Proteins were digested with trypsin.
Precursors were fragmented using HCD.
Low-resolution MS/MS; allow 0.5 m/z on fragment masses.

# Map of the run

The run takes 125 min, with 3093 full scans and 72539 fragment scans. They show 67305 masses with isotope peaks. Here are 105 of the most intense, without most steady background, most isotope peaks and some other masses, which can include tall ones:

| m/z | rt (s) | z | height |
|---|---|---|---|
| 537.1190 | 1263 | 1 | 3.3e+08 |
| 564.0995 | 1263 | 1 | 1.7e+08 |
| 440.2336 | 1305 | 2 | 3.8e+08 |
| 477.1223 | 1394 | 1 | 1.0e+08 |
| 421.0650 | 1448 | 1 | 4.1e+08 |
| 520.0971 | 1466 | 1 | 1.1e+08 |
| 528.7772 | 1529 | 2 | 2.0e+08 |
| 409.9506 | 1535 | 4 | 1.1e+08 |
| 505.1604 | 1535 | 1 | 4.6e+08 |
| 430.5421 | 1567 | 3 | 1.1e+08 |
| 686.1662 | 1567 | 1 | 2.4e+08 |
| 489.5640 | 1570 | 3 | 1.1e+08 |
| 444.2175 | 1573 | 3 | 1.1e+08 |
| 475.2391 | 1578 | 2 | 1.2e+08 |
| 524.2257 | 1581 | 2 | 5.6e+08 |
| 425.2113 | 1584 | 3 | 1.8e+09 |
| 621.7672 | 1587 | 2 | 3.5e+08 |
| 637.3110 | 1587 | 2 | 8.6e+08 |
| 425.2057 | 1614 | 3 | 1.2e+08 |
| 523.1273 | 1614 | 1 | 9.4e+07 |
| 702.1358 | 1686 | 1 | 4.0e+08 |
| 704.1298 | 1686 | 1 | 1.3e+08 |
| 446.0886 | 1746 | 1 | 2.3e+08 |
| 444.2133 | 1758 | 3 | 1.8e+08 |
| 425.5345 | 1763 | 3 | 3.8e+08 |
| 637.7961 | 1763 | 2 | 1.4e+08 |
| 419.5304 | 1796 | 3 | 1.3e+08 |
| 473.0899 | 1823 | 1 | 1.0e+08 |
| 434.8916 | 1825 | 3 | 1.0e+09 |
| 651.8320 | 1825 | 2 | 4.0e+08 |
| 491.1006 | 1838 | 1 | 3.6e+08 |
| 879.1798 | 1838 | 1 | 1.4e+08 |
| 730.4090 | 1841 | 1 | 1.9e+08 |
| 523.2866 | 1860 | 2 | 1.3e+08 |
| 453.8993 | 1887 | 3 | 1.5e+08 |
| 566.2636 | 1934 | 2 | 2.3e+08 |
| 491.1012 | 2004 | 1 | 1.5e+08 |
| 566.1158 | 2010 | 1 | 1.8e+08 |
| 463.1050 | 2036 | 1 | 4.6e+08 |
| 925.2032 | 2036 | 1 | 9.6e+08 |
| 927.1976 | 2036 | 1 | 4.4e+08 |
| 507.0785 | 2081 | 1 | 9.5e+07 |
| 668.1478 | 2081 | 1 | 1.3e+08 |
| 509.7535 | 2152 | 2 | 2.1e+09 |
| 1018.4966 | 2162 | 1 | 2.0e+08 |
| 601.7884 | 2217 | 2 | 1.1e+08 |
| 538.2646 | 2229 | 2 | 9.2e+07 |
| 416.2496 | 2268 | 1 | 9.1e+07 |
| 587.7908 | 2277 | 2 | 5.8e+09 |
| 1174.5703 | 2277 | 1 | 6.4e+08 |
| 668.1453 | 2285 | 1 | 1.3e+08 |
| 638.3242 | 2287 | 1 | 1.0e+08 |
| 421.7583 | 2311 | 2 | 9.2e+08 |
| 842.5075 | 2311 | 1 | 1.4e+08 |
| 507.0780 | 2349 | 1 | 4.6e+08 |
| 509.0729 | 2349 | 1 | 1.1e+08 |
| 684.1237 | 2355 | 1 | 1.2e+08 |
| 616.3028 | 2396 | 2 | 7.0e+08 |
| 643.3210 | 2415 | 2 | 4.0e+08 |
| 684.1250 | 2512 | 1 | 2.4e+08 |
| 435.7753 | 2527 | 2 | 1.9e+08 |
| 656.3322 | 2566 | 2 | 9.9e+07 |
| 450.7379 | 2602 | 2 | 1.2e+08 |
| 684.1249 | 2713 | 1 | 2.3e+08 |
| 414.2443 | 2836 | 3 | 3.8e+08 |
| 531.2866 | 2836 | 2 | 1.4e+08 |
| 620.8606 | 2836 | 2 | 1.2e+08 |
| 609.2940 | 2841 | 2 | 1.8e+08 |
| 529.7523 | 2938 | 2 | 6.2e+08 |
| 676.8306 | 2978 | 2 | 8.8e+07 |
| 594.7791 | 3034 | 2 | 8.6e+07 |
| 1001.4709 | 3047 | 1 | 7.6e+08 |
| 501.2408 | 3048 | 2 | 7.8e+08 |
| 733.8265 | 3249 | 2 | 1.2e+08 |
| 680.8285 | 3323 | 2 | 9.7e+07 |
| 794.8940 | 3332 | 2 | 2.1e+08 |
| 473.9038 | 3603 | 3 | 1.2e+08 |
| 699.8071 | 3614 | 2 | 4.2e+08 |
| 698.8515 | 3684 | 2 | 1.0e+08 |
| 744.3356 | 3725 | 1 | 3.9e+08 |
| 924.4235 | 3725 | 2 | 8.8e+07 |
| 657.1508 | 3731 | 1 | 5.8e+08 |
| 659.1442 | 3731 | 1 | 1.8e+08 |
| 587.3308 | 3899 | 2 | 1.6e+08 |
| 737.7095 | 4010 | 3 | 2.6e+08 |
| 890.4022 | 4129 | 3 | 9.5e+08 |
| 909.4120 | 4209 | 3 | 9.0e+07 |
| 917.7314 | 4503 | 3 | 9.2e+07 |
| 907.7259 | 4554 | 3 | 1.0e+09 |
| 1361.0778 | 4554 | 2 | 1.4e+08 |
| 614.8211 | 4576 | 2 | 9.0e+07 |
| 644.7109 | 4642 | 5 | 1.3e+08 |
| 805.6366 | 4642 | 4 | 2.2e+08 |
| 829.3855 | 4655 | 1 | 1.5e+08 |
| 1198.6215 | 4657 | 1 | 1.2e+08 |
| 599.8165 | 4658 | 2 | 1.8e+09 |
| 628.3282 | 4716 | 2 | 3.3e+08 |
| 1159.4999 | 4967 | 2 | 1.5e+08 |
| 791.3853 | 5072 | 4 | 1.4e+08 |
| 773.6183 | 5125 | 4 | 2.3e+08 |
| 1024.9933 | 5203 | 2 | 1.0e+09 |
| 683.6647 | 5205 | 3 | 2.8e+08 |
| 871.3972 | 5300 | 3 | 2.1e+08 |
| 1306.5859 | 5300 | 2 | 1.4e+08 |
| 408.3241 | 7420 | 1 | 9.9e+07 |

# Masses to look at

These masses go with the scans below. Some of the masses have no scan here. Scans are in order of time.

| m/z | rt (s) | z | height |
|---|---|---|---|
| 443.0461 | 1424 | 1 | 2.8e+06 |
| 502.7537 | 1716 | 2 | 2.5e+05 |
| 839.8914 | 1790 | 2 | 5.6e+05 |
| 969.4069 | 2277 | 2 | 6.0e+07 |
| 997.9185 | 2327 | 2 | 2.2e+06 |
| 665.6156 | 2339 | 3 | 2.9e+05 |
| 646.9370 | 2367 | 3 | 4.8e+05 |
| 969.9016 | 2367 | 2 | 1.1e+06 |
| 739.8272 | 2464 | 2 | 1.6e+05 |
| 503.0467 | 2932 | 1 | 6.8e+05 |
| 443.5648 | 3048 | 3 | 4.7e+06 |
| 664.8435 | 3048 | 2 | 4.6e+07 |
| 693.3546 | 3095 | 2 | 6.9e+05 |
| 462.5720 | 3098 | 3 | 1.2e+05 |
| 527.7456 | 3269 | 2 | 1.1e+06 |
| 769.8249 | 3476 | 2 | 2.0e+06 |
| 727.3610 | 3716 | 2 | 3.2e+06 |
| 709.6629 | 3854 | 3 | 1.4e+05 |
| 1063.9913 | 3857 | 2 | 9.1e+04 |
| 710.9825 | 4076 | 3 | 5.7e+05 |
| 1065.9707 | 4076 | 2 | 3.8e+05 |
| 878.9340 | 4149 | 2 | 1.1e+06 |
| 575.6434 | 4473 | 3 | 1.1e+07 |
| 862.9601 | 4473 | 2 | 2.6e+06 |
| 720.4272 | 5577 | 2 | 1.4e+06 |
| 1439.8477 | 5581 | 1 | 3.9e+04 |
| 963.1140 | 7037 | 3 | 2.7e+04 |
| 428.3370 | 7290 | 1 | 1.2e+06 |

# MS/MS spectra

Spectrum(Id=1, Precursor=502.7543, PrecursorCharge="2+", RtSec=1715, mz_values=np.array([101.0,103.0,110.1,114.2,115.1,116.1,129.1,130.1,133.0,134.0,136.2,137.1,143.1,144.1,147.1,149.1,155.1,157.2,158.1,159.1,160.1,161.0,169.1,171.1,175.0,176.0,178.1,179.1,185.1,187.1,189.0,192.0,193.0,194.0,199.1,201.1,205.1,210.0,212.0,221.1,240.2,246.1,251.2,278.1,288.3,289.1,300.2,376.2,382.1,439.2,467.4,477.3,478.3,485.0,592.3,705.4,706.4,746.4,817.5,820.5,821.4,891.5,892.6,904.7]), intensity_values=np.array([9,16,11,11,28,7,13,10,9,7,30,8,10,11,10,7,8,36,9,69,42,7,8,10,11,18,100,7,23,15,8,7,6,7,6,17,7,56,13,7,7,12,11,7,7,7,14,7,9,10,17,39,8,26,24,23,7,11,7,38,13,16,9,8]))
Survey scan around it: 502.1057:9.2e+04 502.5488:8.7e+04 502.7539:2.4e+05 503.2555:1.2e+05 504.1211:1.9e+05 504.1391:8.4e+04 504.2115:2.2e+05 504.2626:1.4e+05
Putative IDs:
1) LADIDTSGGR	99%
Peaks accounted for:
- 477.3: y(5)
- 820.5: y(8)
- 157.2: a(2) or y(1)-H2O
- 592.3: y(6)
- 185.1: b(2)
- 705.4: y(7)
- 891.5: y(9)
- 300.2: b(3)
- 821.4: y(8) iso1
- 175.0: y(1)
- 892.6: y(9) iso1
- 478.3: y(5) iso1
- 376.2: y(4)
- 706.4: y(7) iso1
- 289.1: y(3)

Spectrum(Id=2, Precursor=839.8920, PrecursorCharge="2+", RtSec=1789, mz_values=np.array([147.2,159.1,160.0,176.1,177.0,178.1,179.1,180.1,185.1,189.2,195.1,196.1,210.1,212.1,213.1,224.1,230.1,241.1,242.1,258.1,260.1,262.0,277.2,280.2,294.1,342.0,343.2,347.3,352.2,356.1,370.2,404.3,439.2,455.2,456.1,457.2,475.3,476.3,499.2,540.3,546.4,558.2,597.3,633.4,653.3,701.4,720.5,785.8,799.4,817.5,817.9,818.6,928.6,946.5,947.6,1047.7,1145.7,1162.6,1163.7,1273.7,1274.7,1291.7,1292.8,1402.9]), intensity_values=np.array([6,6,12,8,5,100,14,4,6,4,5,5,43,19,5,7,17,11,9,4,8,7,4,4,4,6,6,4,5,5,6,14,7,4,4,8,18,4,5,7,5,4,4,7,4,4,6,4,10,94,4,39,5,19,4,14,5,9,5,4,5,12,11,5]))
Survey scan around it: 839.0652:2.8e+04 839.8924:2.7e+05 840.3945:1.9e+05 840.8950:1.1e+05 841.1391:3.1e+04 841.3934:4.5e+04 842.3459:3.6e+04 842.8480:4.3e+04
Putative IDs:
1) GTTQEDTEPSSAAGSLK	99%
Peaks accounted for:
- 817.5: y(9)
- 946.5: y(10)
- 475.3: y(5)
- 1047.7: y(11)
- 404.3: y(4)
- 1291.7: y(13)
- 1292.8: y(13) iso1
- 799.4: y(9)-H2O
- 1162.6: y(12)
- 633.4: y(7)
- 370.2: b(4)-H2O
- 147.2: y(1)
- 159.1: b(2)
- 720.5: y(8)
- 1163.7: y(12) iso1
- 499.2: b(5)-H2O
- 928.6: y(10)-H2O
- 546.4: y(6)
- 1273.7: y(13)-H2O
- 947.6: y(10) iso1
- 347.3: y(3)
- 476.3: y(5) iso1

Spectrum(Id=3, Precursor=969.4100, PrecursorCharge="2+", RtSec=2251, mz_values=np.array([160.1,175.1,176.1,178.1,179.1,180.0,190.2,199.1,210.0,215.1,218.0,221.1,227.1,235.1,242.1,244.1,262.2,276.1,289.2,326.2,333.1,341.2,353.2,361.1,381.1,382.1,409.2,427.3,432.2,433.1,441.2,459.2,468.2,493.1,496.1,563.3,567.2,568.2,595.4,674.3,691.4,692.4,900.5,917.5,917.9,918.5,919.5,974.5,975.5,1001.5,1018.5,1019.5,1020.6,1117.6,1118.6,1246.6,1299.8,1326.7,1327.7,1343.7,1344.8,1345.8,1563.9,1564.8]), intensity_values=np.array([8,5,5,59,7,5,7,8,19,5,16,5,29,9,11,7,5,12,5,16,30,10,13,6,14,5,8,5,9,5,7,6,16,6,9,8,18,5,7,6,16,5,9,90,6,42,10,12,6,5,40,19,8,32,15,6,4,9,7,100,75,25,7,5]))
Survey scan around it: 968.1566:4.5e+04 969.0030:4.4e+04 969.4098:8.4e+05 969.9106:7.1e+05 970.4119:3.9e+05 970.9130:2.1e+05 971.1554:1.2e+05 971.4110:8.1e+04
Putative IDs:
1) VDC[Carbamidomethyl]GYPEVTPEQC[Carbamidomethyl]NNR	99%
Peaks accounted for:
- 1343.7: y(11)
- 917.5: y(7)
- 1344.8: y(11) iso1
- 1018.5: y(8)
- 1117.6: y(9)
- 1019.5: y(8) iso1
- 691.4: y(5)
- 1118.6: b(10)
- 432.2: b(4)
- 1326.7: y(11)-NH3
- 900.5: y(7)-NH3
- 563.3: y(4)
- 595.4: b(5)
- 1327.7: y(11)-NH3 iso1
- 1563.9: y(13)
- 1246.6: y(10)
- 674.3: b(6)-H2O
- 1564.8: y(13) iso1
- 215.1: b(2)
- 175.1: y(1)
- 289.2: y(2)
- 692.4: b(6)
- 1001.5: y(8)-NH3

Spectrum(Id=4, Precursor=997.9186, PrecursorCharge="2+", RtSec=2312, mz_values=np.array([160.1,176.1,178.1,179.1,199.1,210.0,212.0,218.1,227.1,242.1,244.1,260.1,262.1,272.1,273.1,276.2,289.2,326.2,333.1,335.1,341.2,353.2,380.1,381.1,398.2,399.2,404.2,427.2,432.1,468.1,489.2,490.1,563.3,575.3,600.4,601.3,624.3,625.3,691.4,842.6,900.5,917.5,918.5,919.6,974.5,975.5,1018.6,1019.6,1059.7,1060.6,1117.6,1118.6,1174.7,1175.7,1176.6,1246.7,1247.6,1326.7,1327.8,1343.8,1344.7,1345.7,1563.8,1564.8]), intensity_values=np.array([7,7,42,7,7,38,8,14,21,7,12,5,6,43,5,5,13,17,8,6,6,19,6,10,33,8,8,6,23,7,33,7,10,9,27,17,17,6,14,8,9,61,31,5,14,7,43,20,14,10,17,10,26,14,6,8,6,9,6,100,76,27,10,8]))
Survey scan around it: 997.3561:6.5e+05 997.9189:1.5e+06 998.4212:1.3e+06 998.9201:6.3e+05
Relative to scan 3, this peptide measures about 57.02 Da heavier. The peaks in common include scan 3's y(4), y(5), y(7), y(8), y(9), y(10), y(11) and y(13). Moved by the same mass: that scan's b(2) to 272.1, b(4) to 489.2.
Putative IDs:
1) [Carbamidomethyl]-VDC[Carbamidomethyl]GYPEVTPEQC[Carbamidomethyl]NNR	85%
Peaks accounted for:
- 1343.8: y(11)
- 1344.7: y(11) iso1
- 917.5: y(7)
- 1018.6: y(8)
- 272.1: b(2)
- 489.2: b(4)
- 918.5: y(7) iso1
- 432.1: b(3)
- 1019.6: y(8) iso1
- 1117.6: y(9)
- 624.3: a(5)
- 691.4: y(5)
- 289.2: y(2)
- 244.1: a(2)
- 1563.8: y(13)
- 1118.6: y(9) iso1
- 563.3: y(4)
- 1326.7: y(11)-NH3
- 900.5: y(7)-NH3
- 1246.7: y(10)
- 1564.8: y(13) iso1
- 404.2: a(3)
- 490.1: b(4) iso1
- 1327.8: y(11)-NH3 iso1
- 1247.6: y(10) iso1

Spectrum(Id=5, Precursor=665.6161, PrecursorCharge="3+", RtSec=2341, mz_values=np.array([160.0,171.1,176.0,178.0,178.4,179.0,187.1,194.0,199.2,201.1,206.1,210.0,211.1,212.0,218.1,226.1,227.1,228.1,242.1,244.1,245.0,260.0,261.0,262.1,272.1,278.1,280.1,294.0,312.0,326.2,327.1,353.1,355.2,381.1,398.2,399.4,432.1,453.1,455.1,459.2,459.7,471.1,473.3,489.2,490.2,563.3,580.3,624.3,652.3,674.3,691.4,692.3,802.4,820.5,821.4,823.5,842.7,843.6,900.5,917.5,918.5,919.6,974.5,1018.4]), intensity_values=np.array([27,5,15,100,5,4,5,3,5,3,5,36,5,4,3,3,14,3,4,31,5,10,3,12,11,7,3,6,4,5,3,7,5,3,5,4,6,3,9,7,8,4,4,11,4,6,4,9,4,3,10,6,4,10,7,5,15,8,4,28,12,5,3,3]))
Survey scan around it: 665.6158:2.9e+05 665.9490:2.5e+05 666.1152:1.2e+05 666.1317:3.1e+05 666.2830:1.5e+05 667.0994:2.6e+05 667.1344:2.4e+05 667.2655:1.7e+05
The same neutral mass as scan 4, at another charge and at about the same time. Recurring here: that scan's b(2), b(3), b(4), y(4), y(5), y(7) and y(8).
Putative IDs:
1) [Carbamidomethyl]-VDC[Carbamidomethyl]GYPEVTPEQC[Carbamidomethyl]NNR	70%
Peaks accounted for:
- 244.1: a(2)
- 917.5: y(7)
- 918.5: y(7) iso1
- 489.2: b(4)
- 272.1: b(2)
- 691.4: y(5)
- 820.5: y(6)
- 821.4: y(6) iso1
- 432.1: b(3)
- 563.3: y(4)
- 692.3: y(5) iso1
- 802.4: y(6)-H2O
- 652.3: b(5)
- 490.2: b(4) iso1
- 1018.4: y(8)
- 674.3: y(5)-NH3

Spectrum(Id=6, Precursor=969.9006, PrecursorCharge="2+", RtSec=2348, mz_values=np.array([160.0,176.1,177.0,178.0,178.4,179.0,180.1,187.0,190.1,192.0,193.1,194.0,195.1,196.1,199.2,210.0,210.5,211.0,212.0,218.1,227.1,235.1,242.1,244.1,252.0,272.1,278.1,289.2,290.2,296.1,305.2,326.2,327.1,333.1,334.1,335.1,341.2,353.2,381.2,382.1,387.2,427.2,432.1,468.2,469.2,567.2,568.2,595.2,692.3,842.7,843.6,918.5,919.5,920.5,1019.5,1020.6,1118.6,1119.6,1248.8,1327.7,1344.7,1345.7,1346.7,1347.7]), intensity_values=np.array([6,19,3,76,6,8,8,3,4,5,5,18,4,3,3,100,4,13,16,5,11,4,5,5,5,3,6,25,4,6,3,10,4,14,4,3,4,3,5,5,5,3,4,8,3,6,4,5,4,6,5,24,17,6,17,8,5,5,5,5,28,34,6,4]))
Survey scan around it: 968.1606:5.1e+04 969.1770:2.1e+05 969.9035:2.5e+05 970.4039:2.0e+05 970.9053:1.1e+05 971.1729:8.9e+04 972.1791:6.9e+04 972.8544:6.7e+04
Putative IDs:
1) VDC[Carbamidomethyl]GYPEVTPEQC[Carbamidomethyl]N[Deamidated]NR	70%
2) VDC[Carbamidomethyl]GYPEVTPEQC[Carbamidomethyl]NN[Deamidated]R	5%
The doubt is over which residue is modified.
Fragments explained for the leading candidate:
- 1344.7: y(11)
- 289.2: y(2)
- 918.5: y(7)
- 919.5: y(7) iso1
- 1019.5: y(8)
- 1020.6: y(8) iso1
- 567.2: a(5)
- 1327.7: y(11)-NH3
- 595.2: b(5)
- 387.2: y(3)-NH3

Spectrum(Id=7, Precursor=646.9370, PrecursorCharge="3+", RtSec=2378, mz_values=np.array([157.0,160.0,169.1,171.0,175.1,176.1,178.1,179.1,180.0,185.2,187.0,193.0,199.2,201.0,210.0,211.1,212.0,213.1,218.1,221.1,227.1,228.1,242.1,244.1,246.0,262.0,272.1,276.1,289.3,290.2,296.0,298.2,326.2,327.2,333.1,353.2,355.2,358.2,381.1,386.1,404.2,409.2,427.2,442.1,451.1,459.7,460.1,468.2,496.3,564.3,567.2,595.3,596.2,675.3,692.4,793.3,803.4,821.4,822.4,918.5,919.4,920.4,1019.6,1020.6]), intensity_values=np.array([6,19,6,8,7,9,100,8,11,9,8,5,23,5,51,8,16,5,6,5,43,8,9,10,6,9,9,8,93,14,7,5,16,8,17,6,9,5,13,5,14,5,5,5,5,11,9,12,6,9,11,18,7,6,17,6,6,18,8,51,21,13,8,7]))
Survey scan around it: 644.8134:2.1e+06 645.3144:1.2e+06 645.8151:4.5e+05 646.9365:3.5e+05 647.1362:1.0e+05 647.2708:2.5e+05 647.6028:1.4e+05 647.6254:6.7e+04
Compared with scan 3, this peptide measures about 0.98 Da heavier. Shared peaks include that scan's b(5), y(1) and y(2).
Putative IDs:
1) VDC[Carbamidomethyl]GYPEVTPEQC[Carbamidomethyl]N[Deamidated]NR	90%
2) VDC[Carbamidomethyl]GYPEVTPEQC[Carbamidomethyl]NN[Deamidated]R	10%
The doubt is over which residue is modified.
Fragments explained for the leading candidate:
- 289.3: y(2)
- 918.5: y(7)
- 919.4: y(7) iso1
- 821.4: y(6) or b(7)
- 595.3: b(5)
- 692.4: y(5) or b(6)
- 404.2: y(3)
- 567.2: a(5)
- 459.7: y(7)(2+)
- 272.1: y(2)-NH3
- 564.3: y(4)
- 1019.6: y(8)
- 187.0: a(2)
- 175.1: y(1)
- 596.2: b(5) iso1
- 1020.6: y(8) iso1

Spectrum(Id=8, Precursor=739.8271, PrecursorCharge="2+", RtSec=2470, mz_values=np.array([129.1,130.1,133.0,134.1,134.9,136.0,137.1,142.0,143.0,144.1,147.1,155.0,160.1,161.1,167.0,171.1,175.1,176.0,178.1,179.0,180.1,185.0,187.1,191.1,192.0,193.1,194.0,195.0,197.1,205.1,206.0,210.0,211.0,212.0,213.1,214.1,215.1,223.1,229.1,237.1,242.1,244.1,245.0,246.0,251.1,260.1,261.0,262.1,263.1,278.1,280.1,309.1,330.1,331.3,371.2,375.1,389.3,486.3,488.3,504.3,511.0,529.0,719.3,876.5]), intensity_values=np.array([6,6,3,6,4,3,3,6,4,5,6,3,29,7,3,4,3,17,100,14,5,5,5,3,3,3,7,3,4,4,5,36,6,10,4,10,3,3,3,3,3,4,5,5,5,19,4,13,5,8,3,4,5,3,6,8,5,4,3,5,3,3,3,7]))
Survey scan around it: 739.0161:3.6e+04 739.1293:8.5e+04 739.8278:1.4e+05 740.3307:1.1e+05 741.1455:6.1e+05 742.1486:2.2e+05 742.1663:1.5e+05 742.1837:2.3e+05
Putative IDs:
1) [Carbamidomethyl]-SDDEVDDSAVELK	35%
2) SDD[Carbamidomethyl]EVDDSAVELK	5%
The doubt is over which residue is modified.
Fragments explained for the leading candidate:
- 260.1: b(2)
- 375.1: b(3)
- 876.5: y(8)
- 130.1: y(1)-NH3
- 129.1: y(1)-H2O
- 147.1: y(1)
- 389.3: y(3)
- 504.3: b(4)
- 488.3: y(4)

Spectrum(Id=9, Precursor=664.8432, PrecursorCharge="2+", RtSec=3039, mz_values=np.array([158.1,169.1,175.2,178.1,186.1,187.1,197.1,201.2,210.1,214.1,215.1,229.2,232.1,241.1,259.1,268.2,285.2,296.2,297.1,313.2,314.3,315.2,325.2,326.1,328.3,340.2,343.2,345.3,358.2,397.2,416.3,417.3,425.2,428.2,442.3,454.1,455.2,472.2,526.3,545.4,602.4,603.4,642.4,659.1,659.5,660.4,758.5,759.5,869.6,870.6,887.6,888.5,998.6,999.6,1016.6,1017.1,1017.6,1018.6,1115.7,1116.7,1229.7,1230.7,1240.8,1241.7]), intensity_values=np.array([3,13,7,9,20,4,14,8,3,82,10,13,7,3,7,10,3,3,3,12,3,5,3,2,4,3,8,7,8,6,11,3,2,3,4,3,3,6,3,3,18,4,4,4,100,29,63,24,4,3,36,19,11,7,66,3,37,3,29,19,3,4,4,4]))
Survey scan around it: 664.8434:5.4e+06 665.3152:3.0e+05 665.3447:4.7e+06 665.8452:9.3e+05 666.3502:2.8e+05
Putative IDs:
1) VNVEEVGGEALGR	99%
Peaks accounted for:
- 659.5: y(7)
- 214.1: b(2)
- 1016.6: y(10)
- 758.5: y(8)
- 887.6: y(9)
- 660.4: y(7) iso1
- 1115.7: y(11)
- 759.5: y(8) iso1
- 186.1: a(2)
- 888.5: y(9) iso1
- 1116.7: y(11) iso1
- 602.4: y(6)
- 197.1: b(2)-NH3
- 313.2: b(3)
- 416.3: y(4)
- 998.6: y(10)-H2O
- 232.1: y(2)
- 175.2: y(1)
- 345.3: y(3)
- 869.6: y(9)-H2O
- 328.3: y(3)-NH3
- 603.4: y(6) iso1
- 442.3: b(4)
- 1229.7: y(12)
- 417.3: y(4) iso1
- 296.2: b(3)-NH3
- 545.4: y(5)
- 158.1: y(1)-NH3
- 285.2: a(3)
- 425.2: b(4)-NH3

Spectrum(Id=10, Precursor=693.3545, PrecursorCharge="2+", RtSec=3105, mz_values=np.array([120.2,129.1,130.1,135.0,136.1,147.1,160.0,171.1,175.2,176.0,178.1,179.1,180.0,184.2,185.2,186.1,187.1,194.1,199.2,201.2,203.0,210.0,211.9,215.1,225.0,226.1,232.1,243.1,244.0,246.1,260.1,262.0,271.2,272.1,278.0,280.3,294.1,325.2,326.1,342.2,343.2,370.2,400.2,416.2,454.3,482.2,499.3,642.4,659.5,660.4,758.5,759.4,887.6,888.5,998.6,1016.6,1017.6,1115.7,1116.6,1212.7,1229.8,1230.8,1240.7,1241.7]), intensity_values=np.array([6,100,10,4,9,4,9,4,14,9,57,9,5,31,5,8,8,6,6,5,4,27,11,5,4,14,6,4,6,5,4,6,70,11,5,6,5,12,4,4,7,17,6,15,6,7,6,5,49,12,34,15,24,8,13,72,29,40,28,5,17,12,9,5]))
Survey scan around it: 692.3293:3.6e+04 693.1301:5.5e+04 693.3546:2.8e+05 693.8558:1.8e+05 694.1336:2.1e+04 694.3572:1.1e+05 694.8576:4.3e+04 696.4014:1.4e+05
Against scan 9, this peptide measures about 57.02 Da heavier. Recurring here: that scan's y(2), y(4), y(7), y(8), y(9), y(10), y(11) and y(12). Moved by the same mass: scan 9's b(2) to 271.2, b(3) to 370.2, b(4) to 499.3.
Putative IDs:
1) [Carbamidomethyl]-VNVEEVGGEALGR	85%
Peaks accounted for:
- 129.1: a(1)
- 1016.6: y(10)
- 271.2: b(2)
- 659.5: y(7)
- 1115.7: y(11)
- 758.5: y(8)
- 1017.6: y(10) iso1
- 1116.6: y(11) iso1
- 887.6: y(9)
- 370.2: b(3)
- 1229.8: y(12)
- 759.4: y(8) iso1
- 416.2: y(4)
- 175.2: y(1)
- 998.6: y(10)-H2O
- 1230.8: y(12) iso1
- 660.4: y(7) iso1
- 888.5: y(9) iso1
- 482.2: b(4)-NH3
- 232.1: y(2)
- 499.3: b(4)
- 215.1: y(2)-NH3
- 1212.7: y(12)-NH3
- 642.4: y(7)-NH3

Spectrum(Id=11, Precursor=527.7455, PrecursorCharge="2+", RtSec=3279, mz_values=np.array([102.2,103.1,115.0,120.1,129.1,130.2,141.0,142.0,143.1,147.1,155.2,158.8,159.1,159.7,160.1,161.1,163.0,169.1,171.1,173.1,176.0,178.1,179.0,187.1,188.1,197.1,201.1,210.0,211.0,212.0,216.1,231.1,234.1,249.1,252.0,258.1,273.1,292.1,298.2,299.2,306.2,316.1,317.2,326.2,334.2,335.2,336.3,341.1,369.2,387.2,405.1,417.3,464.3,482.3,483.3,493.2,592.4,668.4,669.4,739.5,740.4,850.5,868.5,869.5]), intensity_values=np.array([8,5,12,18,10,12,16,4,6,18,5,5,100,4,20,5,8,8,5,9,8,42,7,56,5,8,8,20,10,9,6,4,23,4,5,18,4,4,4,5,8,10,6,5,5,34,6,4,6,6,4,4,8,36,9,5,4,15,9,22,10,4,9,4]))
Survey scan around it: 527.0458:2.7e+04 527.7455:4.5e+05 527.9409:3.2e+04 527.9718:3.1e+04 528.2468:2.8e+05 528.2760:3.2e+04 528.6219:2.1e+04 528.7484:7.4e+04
Putative IDs:
1) DAEAWFTSK	99%
Peaks accounted for:
- 187.1: b(2)
- 482.3: y(4)
- 335.2: y(3)
- 234.1: y(2)
- 739.5: y(6)
- 147.1: y(1)
- 120.1: immonium F
- 668.4: y(5)
- 130.2: y(1)-NH3
- 316.1: b(3)
- 129.1: y(1)-H2O
- 740.4: y(6) iso1
- 483.3: y(4) iso1
- 868.5: y(7)
- 464.3: y(4)-H2O
- 169.1: b(2)-H2O
- 387.2: b(4)
- 216.1: y(2)-H2O
- 369.2: b(4)-H2O
- 869.5: y(7) iso1
- 298.2: b(3)-H2O
- 850.5: y(7)-H2O

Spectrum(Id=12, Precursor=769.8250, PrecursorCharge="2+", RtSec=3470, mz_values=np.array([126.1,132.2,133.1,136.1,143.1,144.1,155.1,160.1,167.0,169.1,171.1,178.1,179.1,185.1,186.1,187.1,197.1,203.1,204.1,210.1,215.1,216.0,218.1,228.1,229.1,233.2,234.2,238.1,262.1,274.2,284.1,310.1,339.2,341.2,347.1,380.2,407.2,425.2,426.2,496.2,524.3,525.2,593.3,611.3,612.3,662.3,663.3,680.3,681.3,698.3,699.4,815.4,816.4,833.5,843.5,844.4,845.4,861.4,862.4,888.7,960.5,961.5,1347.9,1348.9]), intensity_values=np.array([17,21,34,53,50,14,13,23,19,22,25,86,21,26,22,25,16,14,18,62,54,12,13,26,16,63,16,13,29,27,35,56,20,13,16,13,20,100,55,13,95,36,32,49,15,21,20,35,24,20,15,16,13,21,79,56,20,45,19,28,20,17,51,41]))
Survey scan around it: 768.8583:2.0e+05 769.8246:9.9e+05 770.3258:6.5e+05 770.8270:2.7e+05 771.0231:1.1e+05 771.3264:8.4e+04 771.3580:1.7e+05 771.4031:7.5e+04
Putative IDs:
1) [Carbamidomethyl]-DHDVSSYVEGC[Carbamidomethyl]TL	60%
2) DH[Carbamidomethyl]DVSSYVEGC[Carbamidomethyl]TL	15%
The doubt is over which residue is modified.
Fragments explained for the leading candidate:
- 425.2: b(3)
- 524.3: b(4)
- 233.2: y(2)
- 310.1: b(2)
- 136.1: immonium Y
- 611.3: b(5)
- 861.4: b(7)
- 525.2: b(4) iso1
- 680.3: b(6)-H2O
- 593.3: b(5)-H2O
- 132.2: y(1)
- 960.5: b(8)
- 407.2: b(3)-H2O
- 698.3: b(6)
- 862.4: b(7) iso1
- 612.3: b(5) iso1

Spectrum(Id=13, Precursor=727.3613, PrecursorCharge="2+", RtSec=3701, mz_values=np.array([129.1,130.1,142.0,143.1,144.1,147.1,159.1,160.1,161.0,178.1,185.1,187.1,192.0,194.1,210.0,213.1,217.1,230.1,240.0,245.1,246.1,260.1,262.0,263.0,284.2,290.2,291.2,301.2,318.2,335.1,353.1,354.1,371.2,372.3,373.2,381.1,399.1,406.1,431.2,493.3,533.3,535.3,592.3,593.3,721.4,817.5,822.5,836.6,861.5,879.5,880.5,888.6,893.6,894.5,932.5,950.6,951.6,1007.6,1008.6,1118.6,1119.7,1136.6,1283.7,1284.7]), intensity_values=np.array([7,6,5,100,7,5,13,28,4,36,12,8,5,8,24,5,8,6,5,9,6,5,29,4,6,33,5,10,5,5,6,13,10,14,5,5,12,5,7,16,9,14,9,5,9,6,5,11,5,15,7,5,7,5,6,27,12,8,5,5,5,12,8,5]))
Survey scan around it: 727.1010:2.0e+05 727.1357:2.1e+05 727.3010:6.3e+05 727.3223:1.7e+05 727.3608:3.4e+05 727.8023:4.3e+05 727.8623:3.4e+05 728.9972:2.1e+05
Putative IDs:
1) [Carbamidomethyl]-IFENGPFVSC[Carbamidomethyl]VK	80%
Peaks accounted for:
- 143.1: a(1)
- 290.2: a(2)
- 493.3: y(4)
- 1136.6: y(10)
- 836.6: y(7)
- 592.3: y(5)
- 533.3: a(4)
- 721.4: y(6)-H2O
- 1007.6: y(9)
- 1283.7: y(11)
- 893.6: y(8)
- 129.1: y(1)-H2O
- 1284.7: y(11) iso1
- 147.1: y(1)
- 406.1: y(3)
- 318.2: b(2)
- 1118.6: y(10)-H2O
- 593.3: y(5) iso1
- 1008.6: y(9) iso1
- 894.5: y(8) iso1

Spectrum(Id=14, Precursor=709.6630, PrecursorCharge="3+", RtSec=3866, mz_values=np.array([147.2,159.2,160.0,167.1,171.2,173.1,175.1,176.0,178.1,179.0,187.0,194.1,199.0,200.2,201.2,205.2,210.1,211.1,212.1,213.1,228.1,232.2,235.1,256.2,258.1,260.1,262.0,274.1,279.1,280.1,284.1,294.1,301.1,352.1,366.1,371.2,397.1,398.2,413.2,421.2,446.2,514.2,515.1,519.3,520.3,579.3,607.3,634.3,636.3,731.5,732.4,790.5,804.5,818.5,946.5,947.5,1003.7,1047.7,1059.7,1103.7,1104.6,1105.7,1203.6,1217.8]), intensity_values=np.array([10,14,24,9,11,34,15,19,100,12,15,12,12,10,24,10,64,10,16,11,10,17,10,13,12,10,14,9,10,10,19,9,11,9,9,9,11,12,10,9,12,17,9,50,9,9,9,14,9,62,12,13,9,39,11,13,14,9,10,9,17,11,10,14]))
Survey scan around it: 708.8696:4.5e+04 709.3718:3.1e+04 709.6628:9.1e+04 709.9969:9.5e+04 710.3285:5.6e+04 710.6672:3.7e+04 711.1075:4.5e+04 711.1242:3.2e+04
Putative IDs:
1) EGNPWLNLQEQSPDGTEGR	99%
Peaks accounted for:
- 731.5: y(7)
- 519.3: y(5)
- 818.5: y(8)
- 284.1: b(3)-NH3
- 232.2: y(2)
- 175.1: y(1)
- 187.0: b(2)
- 634.3: y(6)
- 159.2: immonium W
- 398.2: b(4)
- 732.4: y(7) iso1
- 946.5: y(9)
- 301.1: b(3)
- 1203.6: y(11)
- 520.3: y(5) iso1

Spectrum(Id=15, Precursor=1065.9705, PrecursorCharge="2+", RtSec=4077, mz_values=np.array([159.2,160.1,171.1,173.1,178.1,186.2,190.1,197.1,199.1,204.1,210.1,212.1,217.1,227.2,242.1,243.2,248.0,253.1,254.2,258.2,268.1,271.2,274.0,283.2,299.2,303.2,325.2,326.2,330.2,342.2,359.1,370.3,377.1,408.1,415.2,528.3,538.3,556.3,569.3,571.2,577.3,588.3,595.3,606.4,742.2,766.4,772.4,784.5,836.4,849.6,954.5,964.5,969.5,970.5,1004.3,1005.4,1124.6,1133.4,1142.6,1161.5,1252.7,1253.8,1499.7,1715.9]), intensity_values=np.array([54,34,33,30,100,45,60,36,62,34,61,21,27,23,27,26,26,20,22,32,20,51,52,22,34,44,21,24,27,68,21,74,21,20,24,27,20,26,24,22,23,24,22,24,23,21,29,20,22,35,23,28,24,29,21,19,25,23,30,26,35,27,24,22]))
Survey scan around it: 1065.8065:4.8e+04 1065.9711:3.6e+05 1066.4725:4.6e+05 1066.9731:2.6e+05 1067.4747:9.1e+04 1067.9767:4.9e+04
Putative IDs:
1) GAGLAWGVHDC[Carbamidomethyl]QSC[Carbamidomethyl]SELLGN	99%
Peaks accounted for:
- 370.3: b(5)
- 342.2: a(5)
- 190.1: y(2)
- 159.2: immonium W
- 271.2: a(4)
- 186.2: b(3)
- 303.2: y(3)
- 1252.7: b(12)
- 849.6: b(9)
- 299.2: b(4)
- 173.1: y(2)-NH3
- 964.5: b(10)
- 1253.8: b(12) iso1
- 528.3: a(6) or y(5)-NH3
- 556.3: b(6)
- 1124.6: b(11)
- 1499.7: b(14)
- 1715.9: b(16)
- 595.3: b(7)-H2O
- 538.3: b(6)-H2O

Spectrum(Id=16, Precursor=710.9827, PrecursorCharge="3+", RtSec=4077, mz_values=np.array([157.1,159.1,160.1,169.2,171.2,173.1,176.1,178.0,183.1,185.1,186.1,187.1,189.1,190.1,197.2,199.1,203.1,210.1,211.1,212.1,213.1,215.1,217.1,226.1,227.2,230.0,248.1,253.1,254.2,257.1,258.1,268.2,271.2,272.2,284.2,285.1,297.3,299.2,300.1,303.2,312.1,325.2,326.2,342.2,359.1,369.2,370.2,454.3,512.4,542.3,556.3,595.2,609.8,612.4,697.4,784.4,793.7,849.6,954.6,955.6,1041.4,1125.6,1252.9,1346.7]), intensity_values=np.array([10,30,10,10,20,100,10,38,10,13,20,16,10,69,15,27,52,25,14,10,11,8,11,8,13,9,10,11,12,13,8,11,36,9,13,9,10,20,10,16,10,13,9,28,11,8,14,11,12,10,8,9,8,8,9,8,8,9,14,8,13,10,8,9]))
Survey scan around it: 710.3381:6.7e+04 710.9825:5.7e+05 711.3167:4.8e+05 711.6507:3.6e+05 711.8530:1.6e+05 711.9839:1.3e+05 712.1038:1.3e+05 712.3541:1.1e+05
Same neutral mass as scan 15, at another charge and at about the same time. Recurring here: that scan's b(3), b(4), b(5), b(6), y(2) and y(3).
Putative IDs:
1) GAGLAWGVHDC[Carbamidomethyl]QSC[Carbamidomethyl]SELLGN	90%
Peaks accounted for:
- 173.1: y(2)-NH3
- 190.1: y(2)
- 271.2: a(4)
- 159.1: immonium W
- 342.2: a(5)
- 186.1: b(3)
- 299.2: b(4)
- 303.2: y(3)
- 370.2: b(5)
- 595.2: b(7)-H2O
- 556.3: b(6)
- 793.7: b(15)(2+)

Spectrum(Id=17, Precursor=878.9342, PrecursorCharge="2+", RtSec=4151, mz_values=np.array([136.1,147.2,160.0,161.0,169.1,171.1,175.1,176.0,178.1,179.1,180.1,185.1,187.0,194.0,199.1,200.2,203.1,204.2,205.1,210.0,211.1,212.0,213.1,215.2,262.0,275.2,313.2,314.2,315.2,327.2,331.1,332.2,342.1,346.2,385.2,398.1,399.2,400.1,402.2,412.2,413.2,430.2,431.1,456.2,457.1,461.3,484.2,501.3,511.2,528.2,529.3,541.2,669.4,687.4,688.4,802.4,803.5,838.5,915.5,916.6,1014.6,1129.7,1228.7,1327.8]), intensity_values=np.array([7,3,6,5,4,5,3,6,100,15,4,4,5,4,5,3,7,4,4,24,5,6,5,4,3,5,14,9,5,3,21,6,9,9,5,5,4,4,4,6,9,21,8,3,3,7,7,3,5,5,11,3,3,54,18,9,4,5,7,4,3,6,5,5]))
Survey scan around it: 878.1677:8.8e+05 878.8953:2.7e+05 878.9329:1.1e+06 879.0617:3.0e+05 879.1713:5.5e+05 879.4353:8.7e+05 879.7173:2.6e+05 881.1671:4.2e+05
Putative IDs:
1) DSQVVVDVLDPEDAAGK	99%
Peaks accounted for:
- 687.4: y(7)
- 430.2: b(4)
- 331.1: b(3)
- 688.4: y(7) iso1
- 313.2: b(3)-H2O
- 529.3: b(5)
- 346.2: y(4)
- 413.2: b(4)-NH3
- 802.4: y(8)
- 431.1: b(4) iso1
- 915.5: y(9)
- 461.3: y(5)
- 203.1: b(2)
- 1129.7: y(11)
- 412.2: b(4)-H2O
- 1228.7: y(12)
- 511.2: b(5)-H2O
- 275.2: y(3)
- 1327.8: y(13)
- 803.5: y(8) iso1
- 185.1: b(2)-H2O
- 916.6: y(9) iso1
- 204.2: y(2)
- 175.1: a(2)
- 669.4: y(7)-H2O
- 147.2: y(1)
- 501.3: a(5)
- 1014.6: y(10)

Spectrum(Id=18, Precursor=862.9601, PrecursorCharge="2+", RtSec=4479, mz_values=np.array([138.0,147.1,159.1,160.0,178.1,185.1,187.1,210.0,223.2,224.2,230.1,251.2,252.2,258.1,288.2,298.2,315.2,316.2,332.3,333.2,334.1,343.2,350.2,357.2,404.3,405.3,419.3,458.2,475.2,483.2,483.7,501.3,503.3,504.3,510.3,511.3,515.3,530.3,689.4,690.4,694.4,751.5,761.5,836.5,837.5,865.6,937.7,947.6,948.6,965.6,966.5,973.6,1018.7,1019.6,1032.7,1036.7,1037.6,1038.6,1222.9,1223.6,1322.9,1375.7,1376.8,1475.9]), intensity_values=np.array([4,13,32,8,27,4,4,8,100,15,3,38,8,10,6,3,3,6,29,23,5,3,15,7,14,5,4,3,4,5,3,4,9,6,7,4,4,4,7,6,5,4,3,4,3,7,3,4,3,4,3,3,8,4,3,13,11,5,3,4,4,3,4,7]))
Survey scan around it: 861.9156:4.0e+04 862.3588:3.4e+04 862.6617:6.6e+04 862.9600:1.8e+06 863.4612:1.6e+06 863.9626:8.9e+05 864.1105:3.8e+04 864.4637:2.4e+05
Putative IDs:
1) HIVSEQGITAWVAWK	99%
Peaks accounted for:
- 223.2: a(2)
- 251.2: b(2)
- 159.1: immonium W
- 332.3: b(3)-H2O
- 333.2: y(2)
- 350.2: b(3)
- 404.3: y(3)
- 147.1: y(1)
- 1036.7: b(10)
- 503.3: y(4)
- 1018.7: b(10)-H2O
- 689.4: y(5)
- 316.2: y(2)-NH3
- 405.3: y(3) iso1
- 694.4: b(6)
- 965.6: b(9)
- 751.5: b(7)
- 836.5: a(8)
- 419.3: b(4)-H2O
- 947.6: b(9)-H2O
- 315.2: y(2)-H2O
- 966.5: b(9) iso1

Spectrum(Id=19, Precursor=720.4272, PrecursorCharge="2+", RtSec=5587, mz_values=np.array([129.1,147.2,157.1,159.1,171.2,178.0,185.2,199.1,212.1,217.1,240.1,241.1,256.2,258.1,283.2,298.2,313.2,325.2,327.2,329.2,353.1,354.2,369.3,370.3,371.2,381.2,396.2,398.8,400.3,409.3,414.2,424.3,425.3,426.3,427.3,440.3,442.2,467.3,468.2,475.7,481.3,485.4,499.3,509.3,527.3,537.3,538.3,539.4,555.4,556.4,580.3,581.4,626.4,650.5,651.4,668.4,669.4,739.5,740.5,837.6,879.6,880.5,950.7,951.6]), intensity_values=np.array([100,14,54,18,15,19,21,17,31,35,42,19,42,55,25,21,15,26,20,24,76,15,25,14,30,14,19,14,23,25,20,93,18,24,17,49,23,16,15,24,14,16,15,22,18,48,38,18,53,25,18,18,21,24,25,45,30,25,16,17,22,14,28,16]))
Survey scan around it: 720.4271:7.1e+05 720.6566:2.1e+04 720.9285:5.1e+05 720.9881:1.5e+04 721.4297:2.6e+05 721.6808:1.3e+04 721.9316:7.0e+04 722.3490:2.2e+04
Putative IDs:
1) EQLALIAGTAVVGVV	99%
Peaks accounted for:
- 424.3: b(4)-H2O
- 353.1: b(3)-H2O
- 258.1: b(2)
- 555.4: b(5)
- 537.3: b(5)-H2O
- 668.4: b(6)
- 240.1: b(2)-H2O
- 256.2: y(3)-H2O
- 217.1: y(2)
- 371.2: b(3)
- 739.5: b(7)
- 556.4: b(5) iso1
- 651.4: b(6)-NH3
- 650.5: b(6)-H2O
- 442.2: b(4)
- 626.4: y(7)-H2O
- 414.2: a(4)
- 527.3: a(5)
- 199.1: y(2)-H2O
- 740.5: b(7) iso1

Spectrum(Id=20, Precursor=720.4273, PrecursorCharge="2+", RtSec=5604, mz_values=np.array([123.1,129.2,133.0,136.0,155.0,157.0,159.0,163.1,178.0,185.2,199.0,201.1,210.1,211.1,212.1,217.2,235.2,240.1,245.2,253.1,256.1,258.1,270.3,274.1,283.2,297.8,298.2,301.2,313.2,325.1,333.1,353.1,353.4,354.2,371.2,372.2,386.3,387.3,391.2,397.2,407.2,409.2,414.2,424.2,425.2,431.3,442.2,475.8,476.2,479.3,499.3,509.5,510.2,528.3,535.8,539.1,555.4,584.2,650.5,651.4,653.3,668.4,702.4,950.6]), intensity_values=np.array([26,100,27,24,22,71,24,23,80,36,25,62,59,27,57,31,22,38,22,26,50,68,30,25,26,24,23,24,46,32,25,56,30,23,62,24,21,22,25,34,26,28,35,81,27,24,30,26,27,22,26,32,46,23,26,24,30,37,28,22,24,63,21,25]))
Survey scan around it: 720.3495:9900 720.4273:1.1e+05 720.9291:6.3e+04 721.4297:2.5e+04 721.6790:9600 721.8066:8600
Same precursor as scan 19 and at about the same time. The peaks in common include scan 19's b(2), b(3), b(4), b(5), b(6) and y(2).
Putative IDs:
1) EQLALIAGTAVVGVV	99%
Peaks accounted for:
- 424.2: b(4)-H2O
- 258.1: b(2)
- 668.4: b(6)
- 371.2: b(3)
- 256.1: y(3)-H2O
- 240.1: b(2)-H2O
- 414.2: a(4)
- 217.2: y(2)
- 442.2: b(4)
- 555.4: b(5)
- 950.6: b(10)-H2O
- 274.1: y(3)

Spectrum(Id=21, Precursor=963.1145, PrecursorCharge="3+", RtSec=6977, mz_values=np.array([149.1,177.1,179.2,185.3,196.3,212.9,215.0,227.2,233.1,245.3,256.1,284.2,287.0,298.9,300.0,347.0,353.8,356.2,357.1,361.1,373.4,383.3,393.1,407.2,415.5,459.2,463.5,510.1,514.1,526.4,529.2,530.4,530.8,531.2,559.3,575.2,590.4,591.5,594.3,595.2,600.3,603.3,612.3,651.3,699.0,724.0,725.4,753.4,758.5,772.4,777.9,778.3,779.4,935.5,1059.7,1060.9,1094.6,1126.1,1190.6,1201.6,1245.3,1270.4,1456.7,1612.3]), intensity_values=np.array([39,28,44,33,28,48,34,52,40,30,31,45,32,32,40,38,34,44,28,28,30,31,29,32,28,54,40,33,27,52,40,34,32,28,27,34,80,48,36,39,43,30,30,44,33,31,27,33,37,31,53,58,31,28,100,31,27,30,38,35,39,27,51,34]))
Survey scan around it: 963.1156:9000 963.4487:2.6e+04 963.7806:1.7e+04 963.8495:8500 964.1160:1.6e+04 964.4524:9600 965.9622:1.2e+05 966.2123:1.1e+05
Putative IDs:
1) LLNNWDVC[Carbamidomethyl]ADMVGTFTDTEDPAKFK	80%
Peaks accounted for:
- 590.4: y(5)
- 778.3: y(14)(2+)
- 227.2: b(2)
- 1456.7: y(13)
- 1201.6: b(10)
- 935.5: y(8)

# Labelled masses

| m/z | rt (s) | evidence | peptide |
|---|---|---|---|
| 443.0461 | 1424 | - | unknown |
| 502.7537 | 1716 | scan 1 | LADIDTSGGR |
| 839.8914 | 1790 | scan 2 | GTTQEDTEPSSAAGSLK |
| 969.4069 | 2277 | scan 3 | VDC[Carbamidomethyl]GYPEVTPEQC[Carbamidomethyl]NNR |
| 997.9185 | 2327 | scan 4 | [Carbamidomethyl]-VDC[Carbamidomethyl]GYPEVTPEQC[Carbamidomethyl]NNR |
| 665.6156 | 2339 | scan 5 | [Carbamidomethyl]-VDC[Carbamidomethyl]GYPEVTPEQC[Carbamidomethyl]NNR (uncertain) |
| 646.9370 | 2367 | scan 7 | VDC[Carbamidomethyl]GYPEVTPEQC[Carbamidomethyl]N[Deamidated]NR (site uncertain) |
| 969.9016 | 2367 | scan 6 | VDC[Carbamidomethyl]GYPEVTPEQC[Carbamidomethyl]N[Deamidated]NR (uncertain) |
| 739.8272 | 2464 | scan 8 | [Carbamidomethyl]-SDDEVDDSAVELK (only a guess) |
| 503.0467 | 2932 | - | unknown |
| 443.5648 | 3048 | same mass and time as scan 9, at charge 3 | VNVEEVGGEALGR |
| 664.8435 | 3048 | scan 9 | VNVEEVGGEALGR |
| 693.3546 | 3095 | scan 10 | [Carbamidomethyl]-VNVEEVGGEALGR |
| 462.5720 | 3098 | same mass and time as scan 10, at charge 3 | [Carbamidomethyl]-VNVEEVGGEALGR |
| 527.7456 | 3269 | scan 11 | DAEAWFTSK |
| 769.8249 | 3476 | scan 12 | [Carbamidomethyl]-DHDVSSYVEGC[Carbamidomethyl]TL (uncertain) |
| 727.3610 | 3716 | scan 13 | [Carbamidomethyl]-IFENGPFVSC[Carbamidomethyl]VK (uncertain) |
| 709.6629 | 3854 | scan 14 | EGNPWLNLQEQSPDGTEGR |
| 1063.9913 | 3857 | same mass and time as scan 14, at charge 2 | EGNPWLNLQEQSPDGTEGR |
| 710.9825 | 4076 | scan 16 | GAGLAWGVHDC[Carbamidomethyl]QSC[Carbamidomethyl]SELLGN |
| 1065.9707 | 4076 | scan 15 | GAGLAWGVHDC[Carbamidomethyl]QSC[Carbamidomethyl]SELLGN |
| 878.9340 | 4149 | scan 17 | DSQVVVDVLDPEDAAGK |
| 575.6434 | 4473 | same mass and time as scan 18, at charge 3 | HIVSEQGITAWVAWK |
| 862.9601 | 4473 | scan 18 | HIVSEQGITAWVAWK |
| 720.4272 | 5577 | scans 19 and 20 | EQLALIAGTAVVGVV |
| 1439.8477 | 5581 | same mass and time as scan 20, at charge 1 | EQLALIAGTAVVGVV |
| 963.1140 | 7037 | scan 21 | LLNNWDVC[Carbamidomethyl]ADMVGTFTDTEDPAKFK (uncertain) |
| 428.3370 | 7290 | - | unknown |